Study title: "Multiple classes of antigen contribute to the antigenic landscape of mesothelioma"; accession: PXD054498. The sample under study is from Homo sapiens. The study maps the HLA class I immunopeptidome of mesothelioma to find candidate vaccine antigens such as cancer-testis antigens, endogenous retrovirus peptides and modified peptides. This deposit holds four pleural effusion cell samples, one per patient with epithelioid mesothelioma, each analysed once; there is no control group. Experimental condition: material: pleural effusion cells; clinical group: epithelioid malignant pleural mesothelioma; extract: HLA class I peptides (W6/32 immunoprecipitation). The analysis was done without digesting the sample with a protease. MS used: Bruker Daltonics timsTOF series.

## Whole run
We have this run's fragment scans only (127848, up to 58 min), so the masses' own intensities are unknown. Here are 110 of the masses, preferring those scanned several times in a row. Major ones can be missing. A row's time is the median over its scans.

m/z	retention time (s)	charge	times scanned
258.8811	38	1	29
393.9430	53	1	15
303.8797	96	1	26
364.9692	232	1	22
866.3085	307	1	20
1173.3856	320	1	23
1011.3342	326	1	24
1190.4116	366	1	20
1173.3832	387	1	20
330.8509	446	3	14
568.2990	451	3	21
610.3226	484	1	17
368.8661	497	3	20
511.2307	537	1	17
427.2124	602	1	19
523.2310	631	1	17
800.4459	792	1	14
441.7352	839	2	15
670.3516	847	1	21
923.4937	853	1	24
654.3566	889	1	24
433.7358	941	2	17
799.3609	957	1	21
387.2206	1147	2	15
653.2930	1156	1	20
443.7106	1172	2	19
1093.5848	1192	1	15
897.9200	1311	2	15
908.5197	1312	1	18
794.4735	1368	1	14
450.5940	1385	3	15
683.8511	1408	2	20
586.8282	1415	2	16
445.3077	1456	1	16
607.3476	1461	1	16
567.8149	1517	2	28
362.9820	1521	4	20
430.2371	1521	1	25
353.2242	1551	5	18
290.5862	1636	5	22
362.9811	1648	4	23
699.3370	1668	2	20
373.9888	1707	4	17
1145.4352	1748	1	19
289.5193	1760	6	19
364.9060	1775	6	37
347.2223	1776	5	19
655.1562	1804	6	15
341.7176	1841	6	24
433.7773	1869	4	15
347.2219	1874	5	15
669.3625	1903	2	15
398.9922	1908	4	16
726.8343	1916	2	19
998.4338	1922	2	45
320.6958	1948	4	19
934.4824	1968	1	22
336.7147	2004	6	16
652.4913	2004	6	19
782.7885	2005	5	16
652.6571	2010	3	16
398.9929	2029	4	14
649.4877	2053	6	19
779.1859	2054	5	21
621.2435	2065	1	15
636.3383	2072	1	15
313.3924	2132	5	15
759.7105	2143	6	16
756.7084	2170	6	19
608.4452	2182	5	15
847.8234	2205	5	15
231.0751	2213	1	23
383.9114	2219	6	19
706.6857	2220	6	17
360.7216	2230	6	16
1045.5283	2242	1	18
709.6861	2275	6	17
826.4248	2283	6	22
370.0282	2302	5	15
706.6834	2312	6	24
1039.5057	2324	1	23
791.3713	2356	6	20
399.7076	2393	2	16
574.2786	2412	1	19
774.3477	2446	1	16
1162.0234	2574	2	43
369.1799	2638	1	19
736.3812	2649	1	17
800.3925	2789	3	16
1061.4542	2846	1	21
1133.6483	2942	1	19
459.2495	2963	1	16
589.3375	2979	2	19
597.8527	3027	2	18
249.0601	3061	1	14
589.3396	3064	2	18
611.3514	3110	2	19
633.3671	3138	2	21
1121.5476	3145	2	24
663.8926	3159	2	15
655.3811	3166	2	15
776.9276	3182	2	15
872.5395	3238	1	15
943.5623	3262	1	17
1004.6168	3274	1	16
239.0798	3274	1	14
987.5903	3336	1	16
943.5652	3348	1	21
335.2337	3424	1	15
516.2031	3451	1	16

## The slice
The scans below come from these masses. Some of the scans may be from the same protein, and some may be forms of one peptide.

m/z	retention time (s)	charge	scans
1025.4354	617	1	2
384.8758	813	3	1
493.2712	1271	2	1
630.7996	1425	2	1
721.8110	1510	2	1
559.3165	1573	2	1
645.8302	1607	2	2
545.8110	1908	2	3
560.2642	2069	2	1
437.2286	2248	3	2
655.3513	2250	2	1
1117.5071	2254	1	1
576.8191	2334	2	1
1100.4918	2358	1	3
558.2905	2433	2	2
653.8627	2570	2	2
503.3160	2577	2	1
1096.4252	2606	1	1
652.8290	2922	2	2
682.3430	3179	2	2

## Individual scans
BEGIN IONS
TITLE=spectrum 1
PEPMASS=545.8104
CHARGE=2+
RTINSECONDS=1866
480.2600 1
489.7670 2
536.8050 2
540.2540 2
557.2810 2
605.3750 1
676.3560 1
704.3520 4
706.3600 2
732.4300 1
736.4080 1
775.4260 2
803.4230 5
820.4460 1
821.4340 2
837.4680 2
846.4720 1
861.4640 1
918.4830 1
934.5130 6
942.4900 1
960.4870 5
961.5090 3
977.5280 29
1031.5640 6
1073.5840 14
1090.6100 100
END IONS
Best match: RPTMAFVRL
Match probability: 0.90
Close rivals: nothing close
Annotation:
480.26: b8²⁺
536.81: prec-H2O²⁺
540.25: b5-NH3
557.28: b5
605.38: y5
676.36: a6
704.35: b6
736.41: y6
775.43: a7
803.42: b7
820.45: y7-NH3
837.47: y7
934.51: y8
942.49: b8-NH3
1090.61: prec

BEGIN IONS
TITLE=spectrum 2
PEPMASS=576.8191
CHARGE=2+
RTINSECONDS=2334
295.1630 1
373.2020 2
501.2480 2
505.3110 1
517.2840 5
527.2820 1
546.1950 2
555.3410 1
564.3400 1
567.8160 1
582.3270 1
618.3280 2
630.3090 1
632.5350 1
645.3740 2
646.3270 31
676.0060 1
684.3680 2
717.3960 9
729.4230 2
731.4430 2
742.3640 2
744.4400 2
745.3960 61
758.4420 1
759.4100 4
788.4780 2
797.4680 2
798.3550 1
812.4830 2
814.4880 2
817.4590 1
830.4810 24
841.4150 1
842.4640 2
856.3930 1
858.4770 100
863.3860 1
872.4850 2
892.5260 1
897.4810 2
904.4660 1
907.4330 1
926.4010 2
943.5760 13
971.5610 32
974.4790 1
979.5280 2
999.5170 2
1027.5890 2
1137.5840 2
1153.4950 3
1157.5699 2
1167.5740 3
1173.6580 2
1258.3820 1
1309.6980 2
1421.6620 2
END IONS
Best match: FRNVEVLIY
Match probability: 0.99
Close rivals: nothing close
Annotation:
295.16: y2
373.20: b6²⁺
517.28: b4
567.82: prec-H2O²⁺
618.33: a5
646.33: b5
717.40: a6
745.40: b6
830.48: a7
858.48: b7
943.58: a8
971.56: b8

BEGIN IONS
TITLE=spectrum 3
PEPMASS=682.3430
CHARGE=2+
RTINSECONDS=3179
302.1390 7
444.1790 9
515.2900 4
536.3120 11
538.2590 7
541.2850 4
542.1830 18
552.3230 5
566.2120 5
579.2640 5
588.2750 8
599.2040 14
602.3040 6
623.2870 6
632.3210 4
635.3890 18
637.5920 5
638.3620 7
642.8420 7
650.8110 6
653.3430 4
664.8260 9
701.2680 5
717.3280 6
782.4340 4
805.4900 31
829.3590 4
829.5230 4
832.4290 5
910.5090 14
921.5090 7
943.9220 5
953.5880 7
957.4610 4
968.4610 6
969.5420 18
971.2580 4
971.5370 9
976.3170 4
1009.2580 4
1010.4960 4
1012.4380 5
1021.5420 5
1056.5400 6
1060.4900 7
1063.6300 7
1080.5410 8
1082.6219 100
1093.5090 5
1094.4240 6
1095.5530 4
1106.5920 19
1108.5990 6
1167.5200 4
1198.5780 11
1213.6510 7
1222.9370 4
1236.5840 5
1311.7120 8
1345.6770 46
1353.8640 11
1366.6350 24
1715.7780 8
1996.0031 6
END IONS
Best match: QEWDGLVRITF
Match probability: 0.99
Close rivals: nothing close
Annotation:
444.18: b3
536.31: y4
542.18: b4-NH3
599.20: b5-NH3
635.39: y5
805.49: y7
1080.54: b9-NH3
1106.59: y9
1198.58: b10

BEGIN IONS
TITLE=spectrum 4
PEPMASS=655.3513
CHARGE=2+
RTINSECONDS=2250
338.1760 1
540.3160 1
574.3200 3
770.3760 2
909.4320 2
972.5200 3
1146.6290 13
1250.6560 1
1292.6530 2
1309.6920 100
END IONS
Best match: GLNVRGFLDRY
Match probability: 0.60
Close rivals: nothing close
Annotation:
338.18: y2
540.32: b5
770.38: y6
909.43: y7-NH3
972.52: b9
1309.69: prec

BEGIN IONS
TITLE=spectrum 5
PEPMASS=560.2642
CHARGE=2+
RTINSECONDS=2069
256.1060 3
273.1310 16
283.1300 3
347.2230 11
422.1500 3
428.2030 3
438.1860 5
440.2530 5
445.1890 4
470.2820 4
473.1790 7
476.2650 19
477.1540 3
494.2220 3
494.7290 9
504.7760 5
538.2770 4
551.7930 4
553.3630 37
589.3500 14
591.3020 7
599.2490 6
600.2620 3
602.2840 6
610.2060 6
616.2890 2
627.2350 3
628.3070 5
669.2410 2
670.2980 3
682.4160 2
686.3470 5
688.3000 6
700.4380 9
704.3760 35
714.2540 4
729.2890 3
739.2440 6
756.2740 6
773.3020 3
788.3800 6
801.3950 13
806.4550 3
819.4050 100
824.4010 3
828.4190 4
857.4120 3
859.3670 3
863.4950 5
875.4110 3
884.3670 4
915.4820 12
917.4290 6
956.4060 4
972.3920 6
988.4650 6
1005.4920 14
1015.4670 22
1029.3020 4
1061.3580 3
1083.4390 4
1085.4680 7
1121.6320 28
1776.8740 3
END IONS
Best match: NWDDIESKL
Match probability: 0.99
Close rivals: nothing close
Annotation:
273.13: a2
347.22: y3
445.19: DIES internal
473.18: DDIE internal
476.27: y4
494.73: b8²⁺
589.35: y5
627.24: b5-NH3
686.35: y6-H2O
704.38: y6
756.27: b6-NH3
773.30: b6
801.40: y7-H2O
819.41: y7
1005.49: y8

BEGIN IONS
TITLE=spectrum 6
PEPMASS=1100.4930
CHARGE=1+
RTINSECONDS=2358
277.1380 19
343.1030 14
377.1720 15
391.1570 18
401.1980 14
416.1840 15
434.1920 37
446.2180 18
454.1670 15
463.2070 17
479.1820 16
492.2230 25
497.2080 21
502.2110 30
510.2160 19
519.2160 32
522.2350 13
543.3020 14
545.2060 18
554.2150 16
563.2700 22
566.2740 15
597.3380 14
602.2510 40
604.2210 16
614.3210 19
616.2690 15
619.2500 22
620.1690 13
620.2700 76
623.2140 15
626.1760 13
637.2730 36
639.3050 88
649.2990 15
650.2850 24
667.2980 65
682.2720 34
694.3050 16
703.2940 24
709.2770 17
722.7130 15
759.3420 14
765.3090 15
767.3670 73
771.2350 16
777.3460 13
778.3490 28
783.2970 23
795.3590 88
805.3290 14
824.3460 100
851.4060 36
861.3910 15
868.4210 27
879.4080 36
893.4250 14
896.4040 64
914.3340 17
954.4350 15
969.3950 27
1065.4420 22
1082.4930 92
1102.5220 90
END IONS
Best match: IYGEGFQTW
Match probability: 0.99
Close rivals: nothing close
Annotation:
377.17: FQT internal
391.16: GEGF internal
416.18: y3-H2O
434.19: y3
463.21: b4
502.21: b5-H2O
620.27: y5-H2O
639.31: a6
649.30: b6-H2O
667.30: b6
767.37: a7
777.35: b7-H2O
795.36: b7
824.35: y7
896.40: b8
969.40: y8-H2O
1082.49: prec-H2O

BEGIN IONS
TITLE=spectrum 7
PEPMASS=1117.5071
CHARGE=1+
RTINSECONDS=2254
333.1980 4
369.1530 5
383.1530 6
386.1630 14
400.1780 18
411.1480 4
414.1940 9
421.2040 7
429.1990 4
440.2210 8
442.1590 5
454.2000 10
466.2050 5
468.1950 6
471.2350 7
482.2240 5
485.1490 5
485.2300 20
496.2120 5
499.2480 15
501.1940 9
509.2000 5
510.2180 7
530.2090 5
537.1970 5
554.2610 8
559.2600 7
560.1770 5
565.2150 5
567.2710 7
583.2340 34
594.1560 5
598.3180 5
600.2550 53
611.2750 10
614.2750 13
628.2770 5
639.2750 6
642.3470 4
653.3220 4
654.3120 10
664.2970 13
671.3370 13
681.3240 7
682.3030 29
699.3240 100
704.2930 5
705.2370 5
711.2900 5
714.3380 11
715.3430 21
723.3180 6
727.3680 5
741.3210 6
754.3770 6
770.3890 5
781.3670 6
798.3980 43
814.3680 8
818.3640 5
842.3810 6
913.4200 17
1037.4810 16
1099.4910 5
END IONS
Best match: AEVNADVVDW
Match probability: 0.99
Close rivals: nothing close
Annotation:
400.18: VNAD internal
414.19: b4
429.20: DVVD internal
485.23: b5
583.23: b6-NH3
600.26: b6
671.34: a7
681.32: b7-H2O
682.30: b7-NH3
699.32: b7
770.39: a8
781.37: b8-NH3
798.40: b8
818.36: y7
913.42: b9
1099.49: prec-H2O

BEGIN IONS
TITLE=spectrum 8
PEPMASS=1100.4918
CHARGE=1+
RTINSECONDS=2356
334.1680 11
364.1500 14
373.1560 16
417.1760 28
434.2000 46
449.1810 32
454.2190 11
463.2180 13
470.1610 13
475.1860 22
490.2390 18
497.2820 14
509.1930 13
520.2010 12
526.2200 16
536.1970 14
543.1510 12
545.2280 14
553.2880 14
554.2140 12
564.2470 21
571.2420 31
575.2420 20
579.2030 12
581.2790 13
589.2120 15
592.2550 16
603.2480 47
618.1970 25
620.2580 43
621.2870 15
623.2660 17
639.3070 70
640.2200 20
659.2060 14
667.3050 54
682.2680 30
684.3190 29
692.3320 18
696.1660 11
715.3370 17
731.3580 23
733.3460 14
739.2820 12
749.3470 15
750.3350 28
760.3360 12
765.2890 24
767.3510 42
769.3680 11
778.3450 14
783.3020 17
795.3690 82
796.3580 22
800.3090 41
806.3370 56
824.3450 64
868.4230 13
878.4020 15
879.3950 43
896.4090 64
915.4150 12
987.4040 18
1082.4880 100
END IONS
Same precursor as scan 6 and at about the same time. Shared peaks include scan 6's b4, b6, b7, b8, y3 and y7.
Best match: IYGEGFQTW
Match probability: 0.99
Close rivals: nothing close
Annotation:
334.17: b3
434.20: y3
463.22: b4
564.25: y4-NH3
581.28: y4
620.26: y5-H2O
621.29: y5-NH3
639.31: a6
667.31: b6
749.35: y6-H2O
750.34: y6-NH3
767.35: y6
778.35: b7-NH3
795.37: b7
806.34: y7-H2O
824.35: y7
868.42: a8
878.40: b8-H2O
879.40: b8-NH3
896.41: b8
987.40: y8
1082.49: prec-H2O

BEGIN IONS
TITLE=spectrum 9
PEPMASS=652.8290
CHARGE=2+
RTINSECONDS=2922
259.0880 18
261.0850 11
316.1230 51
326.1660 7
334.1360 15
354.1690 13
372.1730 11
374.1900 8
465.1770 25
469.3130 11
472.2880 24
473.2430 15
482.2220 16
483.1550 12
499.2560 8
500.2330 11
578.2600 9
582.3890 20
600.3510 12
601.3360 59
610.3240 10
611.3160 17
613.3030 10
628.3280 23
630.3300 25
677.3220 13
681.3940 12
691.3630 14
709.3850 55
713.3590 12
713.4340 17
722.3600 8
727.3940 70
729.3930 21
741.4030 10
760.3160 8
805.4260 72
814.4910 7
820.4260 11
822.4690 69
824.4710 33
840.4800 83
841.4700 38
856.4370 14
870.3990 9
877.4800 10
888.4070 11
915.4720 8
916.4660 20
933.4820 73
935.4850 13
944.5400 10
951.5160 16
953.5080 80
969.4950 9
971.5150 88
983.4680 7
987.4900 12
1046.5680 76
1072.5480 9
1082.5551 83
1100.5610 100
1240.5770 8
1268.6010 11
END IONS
Best match: EELQKVLMEW
Match probability: 0.99
Close rivals: nothing close
Annotation:
259.09: b2
261.09: ME internal
316.12: y2-H2O
334.14: y2
354.17: b3-H2O
372.17: b3
465.18: y3
469.31: LQKV internal
472.29: KVLM internal
473.24: VLME internal
482.22: b4-H2O
500.23: b4
578.26: y4
610.32: b5-H2O
628.33: b5
677.32: y5
709.39: b6-H2O
727.39: b6
805.43: y6
822.47: b7-H2O
840.48: b7
841.47: b7 M+1
915.47: y7-H2O
916.47: y7-NH3
933.48: y7
953.51: b8-H2O
971.52: b8
1046.57: y8
1082.56: b9-H2O
1100.56: b9

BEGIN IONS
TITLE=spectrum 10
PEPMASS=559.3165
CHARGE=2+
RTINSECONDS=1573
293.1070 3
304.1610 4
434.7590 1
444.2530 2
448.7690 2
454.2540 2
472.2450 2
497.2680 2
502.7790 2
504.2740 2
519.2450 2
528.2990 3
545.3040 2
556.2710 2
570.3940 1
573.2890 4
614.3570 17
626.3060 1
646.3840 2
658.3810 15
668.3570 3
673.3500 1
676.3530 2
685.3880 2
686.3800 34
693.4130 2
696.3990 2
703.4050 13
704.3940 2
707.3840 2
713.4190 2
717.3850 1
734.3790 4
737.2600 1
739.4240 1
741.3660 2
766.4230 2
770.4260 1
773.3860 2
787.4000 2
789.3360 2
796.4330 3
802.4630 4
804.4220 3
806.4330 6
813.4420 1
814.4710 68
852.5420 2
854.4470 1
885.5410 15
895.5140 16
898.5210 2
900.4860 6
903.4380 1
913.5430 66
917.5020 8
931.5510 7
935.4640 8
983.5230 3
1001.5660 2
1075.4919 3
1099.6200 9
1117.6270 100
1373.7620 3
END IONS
Best match: SLDRTIKVW
Match probability: 0.99
Close rivals: nothing close
Annotation:
304.16: y2
444.25: a4
448.77: b8-NH3²⁺
472.25: b4
528.30: y4-NH3
545.30: a5
556.27: b5-NH3
573.29: b5
646.38: y5
658.38: a6
668.36: b6-H2O
686.38: b6
796.43: b7-H2O
802.46: y6
814.47: b7
885.54: a8
895.51: b8-H2O
900.49: y7-NH3
913.54: b8
917.50: y7
1117.63: prec

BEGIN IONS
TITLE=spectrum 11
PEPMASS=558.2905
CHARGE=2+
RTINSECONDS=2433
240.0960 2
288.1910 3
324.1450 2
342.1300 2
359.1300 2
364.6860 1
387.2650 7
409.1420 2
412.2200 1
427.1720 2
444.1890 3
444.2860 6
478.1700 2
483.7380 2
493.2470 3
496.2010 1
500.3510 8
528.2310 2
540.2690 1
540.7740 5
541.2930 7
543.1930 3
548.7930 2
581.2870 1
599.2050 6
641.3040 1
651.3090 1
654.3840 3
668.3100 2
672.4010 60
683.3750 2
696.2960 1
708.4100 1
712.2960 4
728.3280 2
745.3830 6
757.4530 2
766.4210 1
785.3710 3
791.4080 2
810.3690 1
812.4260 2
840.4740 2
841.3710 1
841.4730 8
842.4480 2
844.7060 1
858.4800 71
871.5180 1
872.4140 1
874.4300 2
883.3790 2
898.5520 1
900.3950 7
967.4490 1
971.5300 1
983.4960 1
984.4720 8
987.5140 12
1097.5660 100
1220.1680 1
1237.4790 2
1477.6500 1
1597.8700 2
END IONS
Best match: QEWDGLVRI
Match probability: 0.99
Close rivals: nothing close
Annotation:
240.10: b2-H2O
288.19: y2
359.13: WDG internal
387.27: y3
427.17: b3-NH3
444.19: b3
483.74: b8-H2O²⁺
500.35: y4
599.21: b5-NH3
654.38: y6-H2O
672.40: y6
712.30: b6-NH3
810.37: b7-H2O
840.47: y7-H2O
841.47: y7-NH3
858.48: y7
967.45: b8-NH3
984.47: b8
987.51: y8
Likely interfering peptide: SEDGSLWHW [z=2] - y3 528.23, y4 641.30, y6 785.37, y7 900.40

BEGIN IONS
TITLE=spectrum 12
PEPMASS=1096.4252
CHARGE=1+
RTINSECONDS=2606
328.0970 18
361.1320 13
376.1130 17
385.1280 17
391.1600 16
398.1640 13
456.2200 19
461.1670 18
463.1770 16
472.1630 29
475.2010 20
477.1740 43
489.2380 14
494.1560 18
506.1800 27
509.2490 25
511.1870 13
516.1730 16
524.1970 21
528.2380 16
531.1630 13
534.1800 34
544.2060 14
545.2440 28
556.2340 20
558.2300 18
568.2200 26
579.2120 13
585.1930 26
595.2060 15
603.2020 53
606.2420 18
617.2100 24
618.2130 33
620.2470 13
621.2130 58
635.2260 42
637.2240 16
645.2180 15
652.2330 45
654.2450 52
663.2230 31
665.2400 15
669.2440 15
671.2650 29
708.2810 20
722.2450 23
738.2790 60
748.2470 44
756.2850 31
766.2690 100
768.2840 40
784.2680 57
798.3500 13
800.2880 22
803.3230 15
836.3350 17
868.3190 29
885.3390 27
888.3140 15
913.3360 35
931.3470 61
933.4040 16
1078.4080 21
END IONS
Best match: MEDTGSYFF
Match probability: 0.99
Close rivals: nothing close
Annotation:
361.13: DTGS internal
376.11: b3
398.16: SYF internal
506.18: a5
516.17: b5-H2O
534.18: b5
545.24: y4-H2O
603.20: b6-H2O
620.25: y5
621.21: b6
756.29: a7
766.27: b7-H2O
784.27: b7
836.34: y7
913.34: b8-H2O
931.35: b8
1078.41: prec-H2O

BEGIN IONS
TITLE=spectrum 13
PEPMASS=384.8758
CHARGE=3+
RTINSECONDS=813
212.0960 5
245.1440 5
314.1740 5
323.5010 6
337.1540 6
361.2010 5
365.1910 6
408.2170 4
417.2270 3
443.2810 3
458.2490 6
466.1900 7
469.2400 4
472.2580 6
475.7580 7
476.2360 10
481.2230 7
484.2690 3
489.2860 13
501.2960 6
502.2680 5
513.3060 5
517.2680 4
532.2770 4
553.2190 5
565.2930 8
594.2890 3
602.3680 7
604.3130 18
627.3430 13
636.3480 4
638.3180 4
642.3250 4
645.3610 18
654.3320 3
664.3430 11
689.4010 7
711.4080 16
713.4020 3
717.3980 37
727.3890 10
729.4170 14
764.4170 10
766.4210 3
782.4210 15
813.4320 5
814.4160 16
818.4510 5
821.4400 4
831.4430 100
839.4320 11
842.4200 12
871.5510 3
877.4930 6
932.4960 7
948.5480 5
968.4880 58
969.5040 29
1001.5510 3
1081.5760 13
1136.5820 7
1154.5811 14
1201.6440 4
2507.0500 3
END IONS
Best match: ALHNLDRKW
Match probability: 0.99
Close rivals: nothing close
Annotation:
245.14: y3²⁺
323.50: y7³⁺
361.20: y8³⁺
365.19: LHN internal
472.26: y3-NH3
475.76: y7-H2O²⁺
476.24: y7-NH3²⁺
489.29: y3
513.31: LDRK internal
532.28: b5-NH3
604.31: y4
636.35: a6
664.34: b6
717.40: y5
813.43: y6-H2O
814.42: y6-NH3
831.44: y6
948.55: b8
968.49: y7
969.50: y7 M+1
1081.58: y8

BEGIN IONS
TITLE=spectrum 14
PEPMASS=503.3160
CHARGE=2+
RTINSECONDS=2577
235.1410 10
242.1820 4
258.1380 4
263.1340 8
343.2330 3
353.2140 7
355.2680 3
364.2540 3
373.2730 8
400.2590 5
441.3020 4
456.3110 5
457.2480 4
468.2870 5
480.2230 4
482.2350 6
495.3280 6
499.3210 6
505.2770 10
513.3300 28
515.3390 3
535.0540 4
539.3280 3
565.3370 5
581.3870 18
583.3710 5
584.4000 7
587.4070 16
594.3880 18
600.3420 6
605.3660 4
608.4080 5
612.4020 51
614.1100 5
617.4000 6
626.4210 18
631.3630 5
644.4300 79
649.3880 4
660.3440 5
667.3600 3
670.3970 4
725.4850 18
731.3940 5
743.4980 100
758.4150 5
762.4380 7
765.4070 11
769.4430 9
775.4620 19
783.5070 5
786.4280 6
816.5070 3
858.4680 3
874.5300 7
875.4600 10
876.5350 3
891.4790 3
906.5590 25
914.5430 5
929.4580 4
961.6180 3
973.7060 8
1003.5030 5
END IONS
Best match: VYVGTLKLI
Match probability: 0.99
Close rivals: nothing close
Annotation:
235.14: a2
242.18: LK internal
258.14: VGT internal
263.13: b2
343.23: TLK internal
355.27: y3-H2O
373.27: y3
456.31: TLKL internal
587.41: y5
626.42: y6-H2O
644.43: y6
725.49: y7-H2O
743.50: y7
874.53: b8
906.56: y8

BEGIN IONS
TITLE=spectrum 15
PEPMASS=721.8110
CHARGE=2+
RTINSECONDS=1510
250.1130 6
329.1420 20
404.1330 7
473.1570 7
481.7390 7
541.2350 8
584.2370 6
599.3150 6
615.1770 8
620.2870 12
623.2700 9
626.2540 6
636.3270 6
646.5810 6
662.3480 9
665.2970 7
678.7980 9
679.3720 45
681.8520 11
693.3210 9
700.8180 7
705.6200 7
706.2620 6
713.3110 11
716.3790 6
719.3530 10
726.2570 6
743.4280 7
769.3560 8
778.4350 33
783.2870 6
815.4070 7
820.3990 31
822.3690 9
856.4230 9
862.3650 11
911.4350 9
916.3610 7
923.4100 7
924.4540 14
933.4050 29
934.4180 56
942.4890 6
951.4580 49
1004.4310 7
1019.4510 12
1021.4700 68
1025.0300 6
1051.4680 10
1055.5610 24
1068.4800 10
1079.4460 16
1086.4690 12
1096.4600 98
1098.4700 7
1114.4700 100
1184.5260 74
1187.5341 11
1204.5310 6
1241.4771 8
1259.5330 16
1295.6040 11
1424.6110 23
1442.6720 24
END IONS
Best match: EEYSNTRAYYF
Match probability: 0.99
Close rivals: nothing close
Annotation:
329.14: y2
404.13: b3-H2O
584.24: y9-NH3²⁺
706.26: b6-H2O
713.31: prec-NH3²⁺
719.35: y5
820.40: y6
862.37: b7-H2O
933.41: b8-H2O
934.42: y7
1004.43: y8-NH3
1021.47: y8
1086.47: a9
1096.46: b9-H2O
1114.47: b9
1184.53: y9
1259.53: b10-H2O
1295.60: y10-H2O

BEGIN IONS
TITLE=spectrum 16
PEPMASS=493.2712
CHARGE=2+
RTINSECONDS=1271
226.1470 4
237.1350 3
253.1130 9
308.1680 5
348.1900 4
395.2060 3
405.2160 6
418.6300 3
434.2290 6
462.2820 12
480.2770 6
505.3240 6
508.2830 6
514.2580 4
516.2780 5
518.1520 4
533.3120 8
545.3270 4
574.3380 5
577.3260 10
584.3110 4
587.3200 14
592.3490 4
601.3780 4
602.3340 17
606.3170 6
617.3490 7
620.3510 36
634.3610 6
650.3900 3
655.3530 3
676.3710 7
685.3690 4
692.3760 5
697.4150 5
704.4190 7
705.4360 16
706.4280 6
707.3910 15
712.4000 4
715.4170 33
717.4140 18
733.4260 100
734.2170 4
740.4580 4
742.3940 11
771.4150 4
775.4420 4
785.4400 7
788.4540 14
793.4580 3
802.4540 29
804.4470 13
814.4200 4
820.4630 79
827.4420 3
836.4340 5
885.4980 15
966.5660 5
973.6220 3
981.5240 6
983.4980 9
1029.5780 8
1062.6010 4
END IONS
Best match: KPHVASLSF
Match probability: 0.99
Close rivals: nothing close
Annotation:
226.15: b2
237.14: HV internal
253.11: y2
308.17: HVA internal
348.19: y3-H2O
405.22: PHVA internal
462.28: b4
505.32: a5
516.28: b5-NH3
533.31: b5
592.35: a6
602.33: b6-H2O
620.35: b6
705.44: a7
706.43: a7 M+1
715.42: b7-H2O
733.43: b7
742.39: y7-H2O
802.45: b8-H2O
820.46: b8

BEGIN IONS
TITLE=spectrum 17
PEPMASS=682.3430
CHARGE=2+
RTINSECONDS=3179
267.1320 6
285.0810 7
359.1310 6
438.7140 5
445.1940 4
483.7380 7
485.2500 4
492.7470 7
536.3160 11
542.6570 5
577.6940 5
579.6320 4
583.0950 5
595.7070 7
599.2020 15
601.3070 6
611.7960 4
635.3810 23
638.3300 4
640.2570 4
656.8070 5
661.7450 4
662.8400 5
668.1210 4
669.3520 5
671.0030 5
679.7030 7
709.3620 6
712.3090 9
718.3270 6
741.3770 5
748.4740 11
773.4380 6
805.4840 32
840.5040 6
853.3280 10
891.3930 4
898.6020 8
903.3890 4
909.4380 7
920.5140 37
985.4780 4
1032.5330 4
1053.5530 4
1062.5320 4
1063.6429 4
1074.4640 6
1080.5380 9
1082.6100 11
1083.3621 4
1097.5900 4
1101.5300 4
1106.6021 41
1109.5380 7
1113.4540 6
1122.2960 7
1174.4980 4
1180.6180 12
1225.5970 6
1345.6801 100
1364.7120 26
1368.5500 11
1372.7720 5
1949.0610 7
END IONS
The same precursor as scan 3 and at about the same time. Shared peaks include scan 3's y4, y5, y7 and y9.
Best match: QEWDGLVRITF
Match probability: 0.99
Close rivals: nothing close
Annotation:
267.13: y2
359.13: WDG internal
483.74: b8-H2O²⁺
492.75: b8²⁺
536.32: y4
599.20: b5-NH3
635.38: y5
712.31: b6-NH3
748.47: y6
805.48: y7
920.51: y8
1080.54: b9-NH3
1097.59: b9
1106.60: y9
1180.62: b10-H2O

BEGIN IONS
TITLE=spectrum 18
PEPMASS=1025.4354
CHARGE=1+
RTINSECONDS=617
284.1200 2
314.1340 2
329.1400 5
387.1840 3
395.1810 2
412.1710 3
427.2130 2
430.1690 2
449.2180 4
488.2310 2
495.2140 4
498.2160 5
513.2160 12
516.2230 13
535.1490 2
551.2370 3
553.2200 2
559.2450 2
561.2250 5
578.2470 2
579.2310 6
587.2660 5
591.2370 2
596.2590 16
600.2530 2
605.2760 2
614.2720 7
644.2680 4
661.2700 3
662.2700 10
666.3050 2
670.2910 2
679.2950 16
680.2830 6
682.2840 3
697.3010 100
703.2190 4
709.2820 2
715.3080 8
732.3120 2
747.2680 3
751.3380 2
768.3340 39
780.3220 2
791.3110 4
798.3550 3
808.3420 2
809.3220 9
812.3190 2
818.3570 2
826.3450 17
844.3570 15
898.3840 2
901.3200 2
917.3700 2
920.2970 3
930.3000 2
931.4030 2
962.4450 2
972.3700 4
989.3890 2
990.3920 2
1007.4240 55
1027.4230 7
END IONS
Best match: QEAPSTTEY
Match probability: 0.98
Close rivals: nothing close
Annotation:
329.14: b3
387.18: PSTT internal
412.17: y3
495.21: b5-H2O
513.22: b5
516.22: PSTTE internal
596.26: b6-H2O
600.25: y5
614.27: b6
679.30: y6-H2O
697.30: y6
715.31: b7
768.33: y7
826.35: b8-H2O
844.36: b8
1007.42: prec-H2O

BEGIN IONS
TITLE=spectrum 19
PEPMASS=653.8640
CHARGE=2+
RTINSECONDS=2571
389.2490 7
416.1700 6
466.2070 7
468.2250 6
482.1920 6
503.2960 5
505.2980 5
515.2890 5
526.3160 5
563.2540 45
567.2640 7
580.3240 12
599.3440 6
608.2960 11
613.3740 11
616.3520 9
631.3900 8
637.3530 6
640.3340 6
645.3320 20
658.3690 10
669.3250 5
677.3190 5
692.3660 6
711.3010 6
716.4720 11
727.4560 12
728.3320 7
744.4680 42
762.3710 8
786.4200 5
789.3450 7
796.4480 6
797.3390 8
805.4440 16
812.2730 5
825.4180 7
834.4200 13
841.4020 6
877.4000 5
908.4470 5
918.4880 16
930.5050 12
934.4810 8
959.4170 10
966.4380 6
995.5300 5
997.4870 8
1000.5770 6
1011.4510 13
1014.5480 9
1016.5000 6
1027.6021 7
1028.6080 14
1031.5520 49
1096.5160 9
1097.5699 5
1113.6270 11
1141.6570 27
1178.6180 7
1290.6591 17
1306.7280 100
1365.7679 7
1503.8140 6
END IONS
Best match: KFIKNIPWNF
Match probability: 0.99
Close rivals: nothing close
Annotation:
389.25: b3
466.21: y3
503.30: FIKN internal
505.30: b8-H2O²⁺
563.25: y4
613.37: b5-H2O
631.39: b5
645.33: prec-NH3²⁺
716.47: a6
727.46: b6-NH3
744.47: b6
918.49: y7
1014.55: y8-NH3
1027.60: b8
1031.55: y8
1141.66: b9
1178.62: y9
1306.73: prec

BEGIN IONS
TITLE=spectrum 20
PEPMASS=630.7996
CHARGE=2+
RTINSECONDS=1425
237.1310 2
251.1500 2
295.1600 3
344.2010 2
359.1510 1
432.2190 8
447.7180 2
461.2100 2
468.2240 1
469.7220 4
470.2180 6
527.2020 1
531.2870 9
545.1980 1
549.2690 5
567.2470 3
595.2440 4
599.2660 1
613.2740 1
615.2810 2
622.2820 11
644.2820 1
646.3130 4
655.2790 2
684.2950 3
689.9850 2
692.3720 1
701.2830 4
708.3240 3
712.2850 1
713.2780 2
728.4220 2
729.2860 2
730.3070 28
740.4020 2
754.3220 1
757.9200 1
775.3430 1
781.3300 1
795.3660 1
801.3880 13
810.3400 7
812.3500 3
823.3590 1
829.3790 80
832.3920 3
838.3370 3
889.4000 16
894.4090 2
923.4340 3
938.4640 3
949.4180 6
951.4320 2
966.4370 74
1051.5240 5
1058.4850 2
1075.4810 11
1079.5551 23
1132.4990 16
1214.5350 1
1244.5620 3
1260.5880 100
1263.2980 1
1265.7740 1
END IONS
Best match: KGWGGEDVHLY
Match probability: 0.99
Close rivals: nothing close
Annotation:
237.13: VH internal
251.15: HL internal
295.16: y2
344.20: a3
432.22: y3
468.22: b5-H2O
531.29: y4
615.28: b6
622.28: prec-NH3²⁺
646.31: y5
712.29: b7-H2O
713.28: b7-NH3
730.31: b7
775.34: y6
801.39: a8
812.35: b8-NH3
829.38: b8
832.39: y7
889.40: y8
949.42: b9-NH3
966.44: b9
1075.48: y9
1132.50: y10
1260.59: prec

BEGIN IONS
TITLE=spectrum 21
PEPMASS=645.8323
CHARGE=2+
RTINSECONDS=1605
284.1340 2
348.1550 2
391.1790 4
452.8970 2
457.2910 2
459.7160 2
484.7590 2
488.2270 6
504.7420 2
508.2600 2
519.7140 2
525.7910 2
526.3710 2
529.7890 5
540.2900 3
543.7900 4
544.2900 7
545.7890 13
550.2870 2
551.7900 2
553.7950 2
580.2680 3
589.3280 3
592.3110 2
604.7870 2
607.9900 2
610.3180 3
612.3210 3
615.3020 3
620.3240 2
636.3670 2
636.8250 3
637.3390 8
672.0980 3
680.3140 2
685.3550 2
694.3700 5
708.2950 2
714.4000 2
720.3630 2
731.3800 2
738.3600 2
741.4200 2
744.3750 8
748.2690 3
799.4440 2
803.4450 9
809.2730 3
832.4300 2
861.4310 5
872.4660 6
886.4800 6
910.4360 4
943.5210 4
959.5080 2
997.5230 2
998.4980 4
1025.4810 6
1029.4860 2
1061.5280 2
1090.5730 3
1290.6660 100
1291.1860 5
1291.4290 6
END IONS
Best match: AEFAKKQPWW
Match probability: 0.99
Close rivals: nothing close
Annotation:
348.16: b3
391.18: y2
488.23: y3
540.29: KQPW internal
543.79: b9²⁺
545.79: y8²⁺
610.32: y9²⁺
636.83: prec-H2O²⁺
637.34: prec-NH3²⁺
744.38: y5
803.45: b7
872.47: y6
943.52: y7
1090.57: y8
1290.67: prec

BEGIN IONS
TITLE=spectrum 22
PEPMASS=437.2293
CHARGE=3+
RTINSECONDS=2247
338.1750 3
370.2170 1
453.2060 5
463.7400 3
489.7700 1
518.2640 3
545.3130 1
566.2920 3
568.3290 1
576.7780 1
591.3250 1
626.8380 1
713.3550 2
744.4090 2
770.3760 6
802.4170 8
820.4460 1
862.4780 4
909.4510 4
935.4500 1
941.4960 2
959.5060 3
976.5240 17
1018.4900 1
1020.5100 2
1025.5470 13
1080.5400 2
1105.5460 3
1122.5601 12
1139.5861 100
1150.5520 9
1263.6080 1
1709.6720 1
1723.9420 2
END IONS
Best match: GLNVRGFLDRY
Match probability: 0.90
Close rivals: nothing close
Annotation:
370.22: NVR internal
453.21: y3
463.74: y7²⁺
566.29: y4
626.84: y10²⁺
713.36: y5
744.41: b7
770.38: y6
909.45: y7-NH3
1025.55: y8
1122.56: y9-NH3
1139.59: y9

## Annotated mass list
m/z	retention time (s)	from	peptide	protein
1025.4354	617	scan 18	QEAPSTTEY	SIGLEC5 (or a close relative)
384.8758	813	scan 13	ALHNLDRKW	SRSF10
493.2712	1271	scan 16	KPHVASLSF	SLC4A2 (or a close relative)
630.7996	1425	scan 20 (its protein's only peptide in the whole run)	KGWGGEDVHLY	CSGALNACT1 (or a close relative) (rests on one peptide)
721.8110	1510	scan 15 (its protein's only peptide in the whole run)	EEYSNTRAYYF	CGAS (rests on one peptide)
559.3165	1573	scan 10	SLDRTIKVW	COPB2
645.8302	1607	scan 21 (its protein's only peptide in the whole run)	AEFAKKQPWW	FUNDC2 (rests on one peptide)
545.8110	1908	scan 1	RPTMAFVRL	SLC4A2
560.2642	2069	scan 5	NWDDIESKL	CEP170 (or a close relative)
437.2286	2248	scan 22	GLNVRGFLDRY	LIMK1
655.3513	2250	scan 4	GLNVRGFLDRY (uncertain)	LIMK1, if the peptide is right
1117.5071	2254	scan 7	AEVNADVVDW	TGM2
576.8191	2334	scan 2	FRNVEVLIY	RRAGA (or a close relative)
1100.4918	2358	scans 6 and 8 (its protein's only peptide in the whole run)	IYGEGFQTW	ALG9 (rests on one peptide)
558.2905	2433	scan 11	QEWDGLVRI	DIMT1
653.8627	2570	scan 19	KFIKNIPWNF	TGM2
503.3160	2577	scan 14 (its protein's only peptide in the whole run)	VYVGTLKLI	SLC30A7 (rests on one peptide)
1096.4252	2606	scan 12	MEDTGSYFF	SIGLEC5 (or a close relative)
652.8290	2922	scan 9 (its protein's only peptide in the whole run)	EELQKVLMEW	PARVG (rests on one peptide)
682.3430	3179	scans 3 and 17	QEWDGLVRITF	DIMT1

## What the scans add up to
- Scans 1 and 16: 2 peptides of Anion exchange protein 2 (SLC4A2, P04920). These scans cover residues 362-370 and 529-537 of its 1241 residues. 1 of the peptides could also come from a close relative.
- Scans 3, 11 and 17: 2 peptides of Dimethyladenosine transferase (DIMT1, Q9UNQ2). These scans cover residues 221-231 of its 313 residues.
- Scans 7 and 19: 2 peptides of Protein-glutamine gamma-glutamyltransferase 2 (TGM2, P21980). These scans cover residues 173-182 and 395-404 of its 687 residues.
- Scans 12 and 18: 2 peptides of Sialic acid-binding Ig-like lectin 5 (SIGLEC5, O15389). These scans cover residues 110-118 and 536-544 of its 551 residues. Each could also come from a close relative.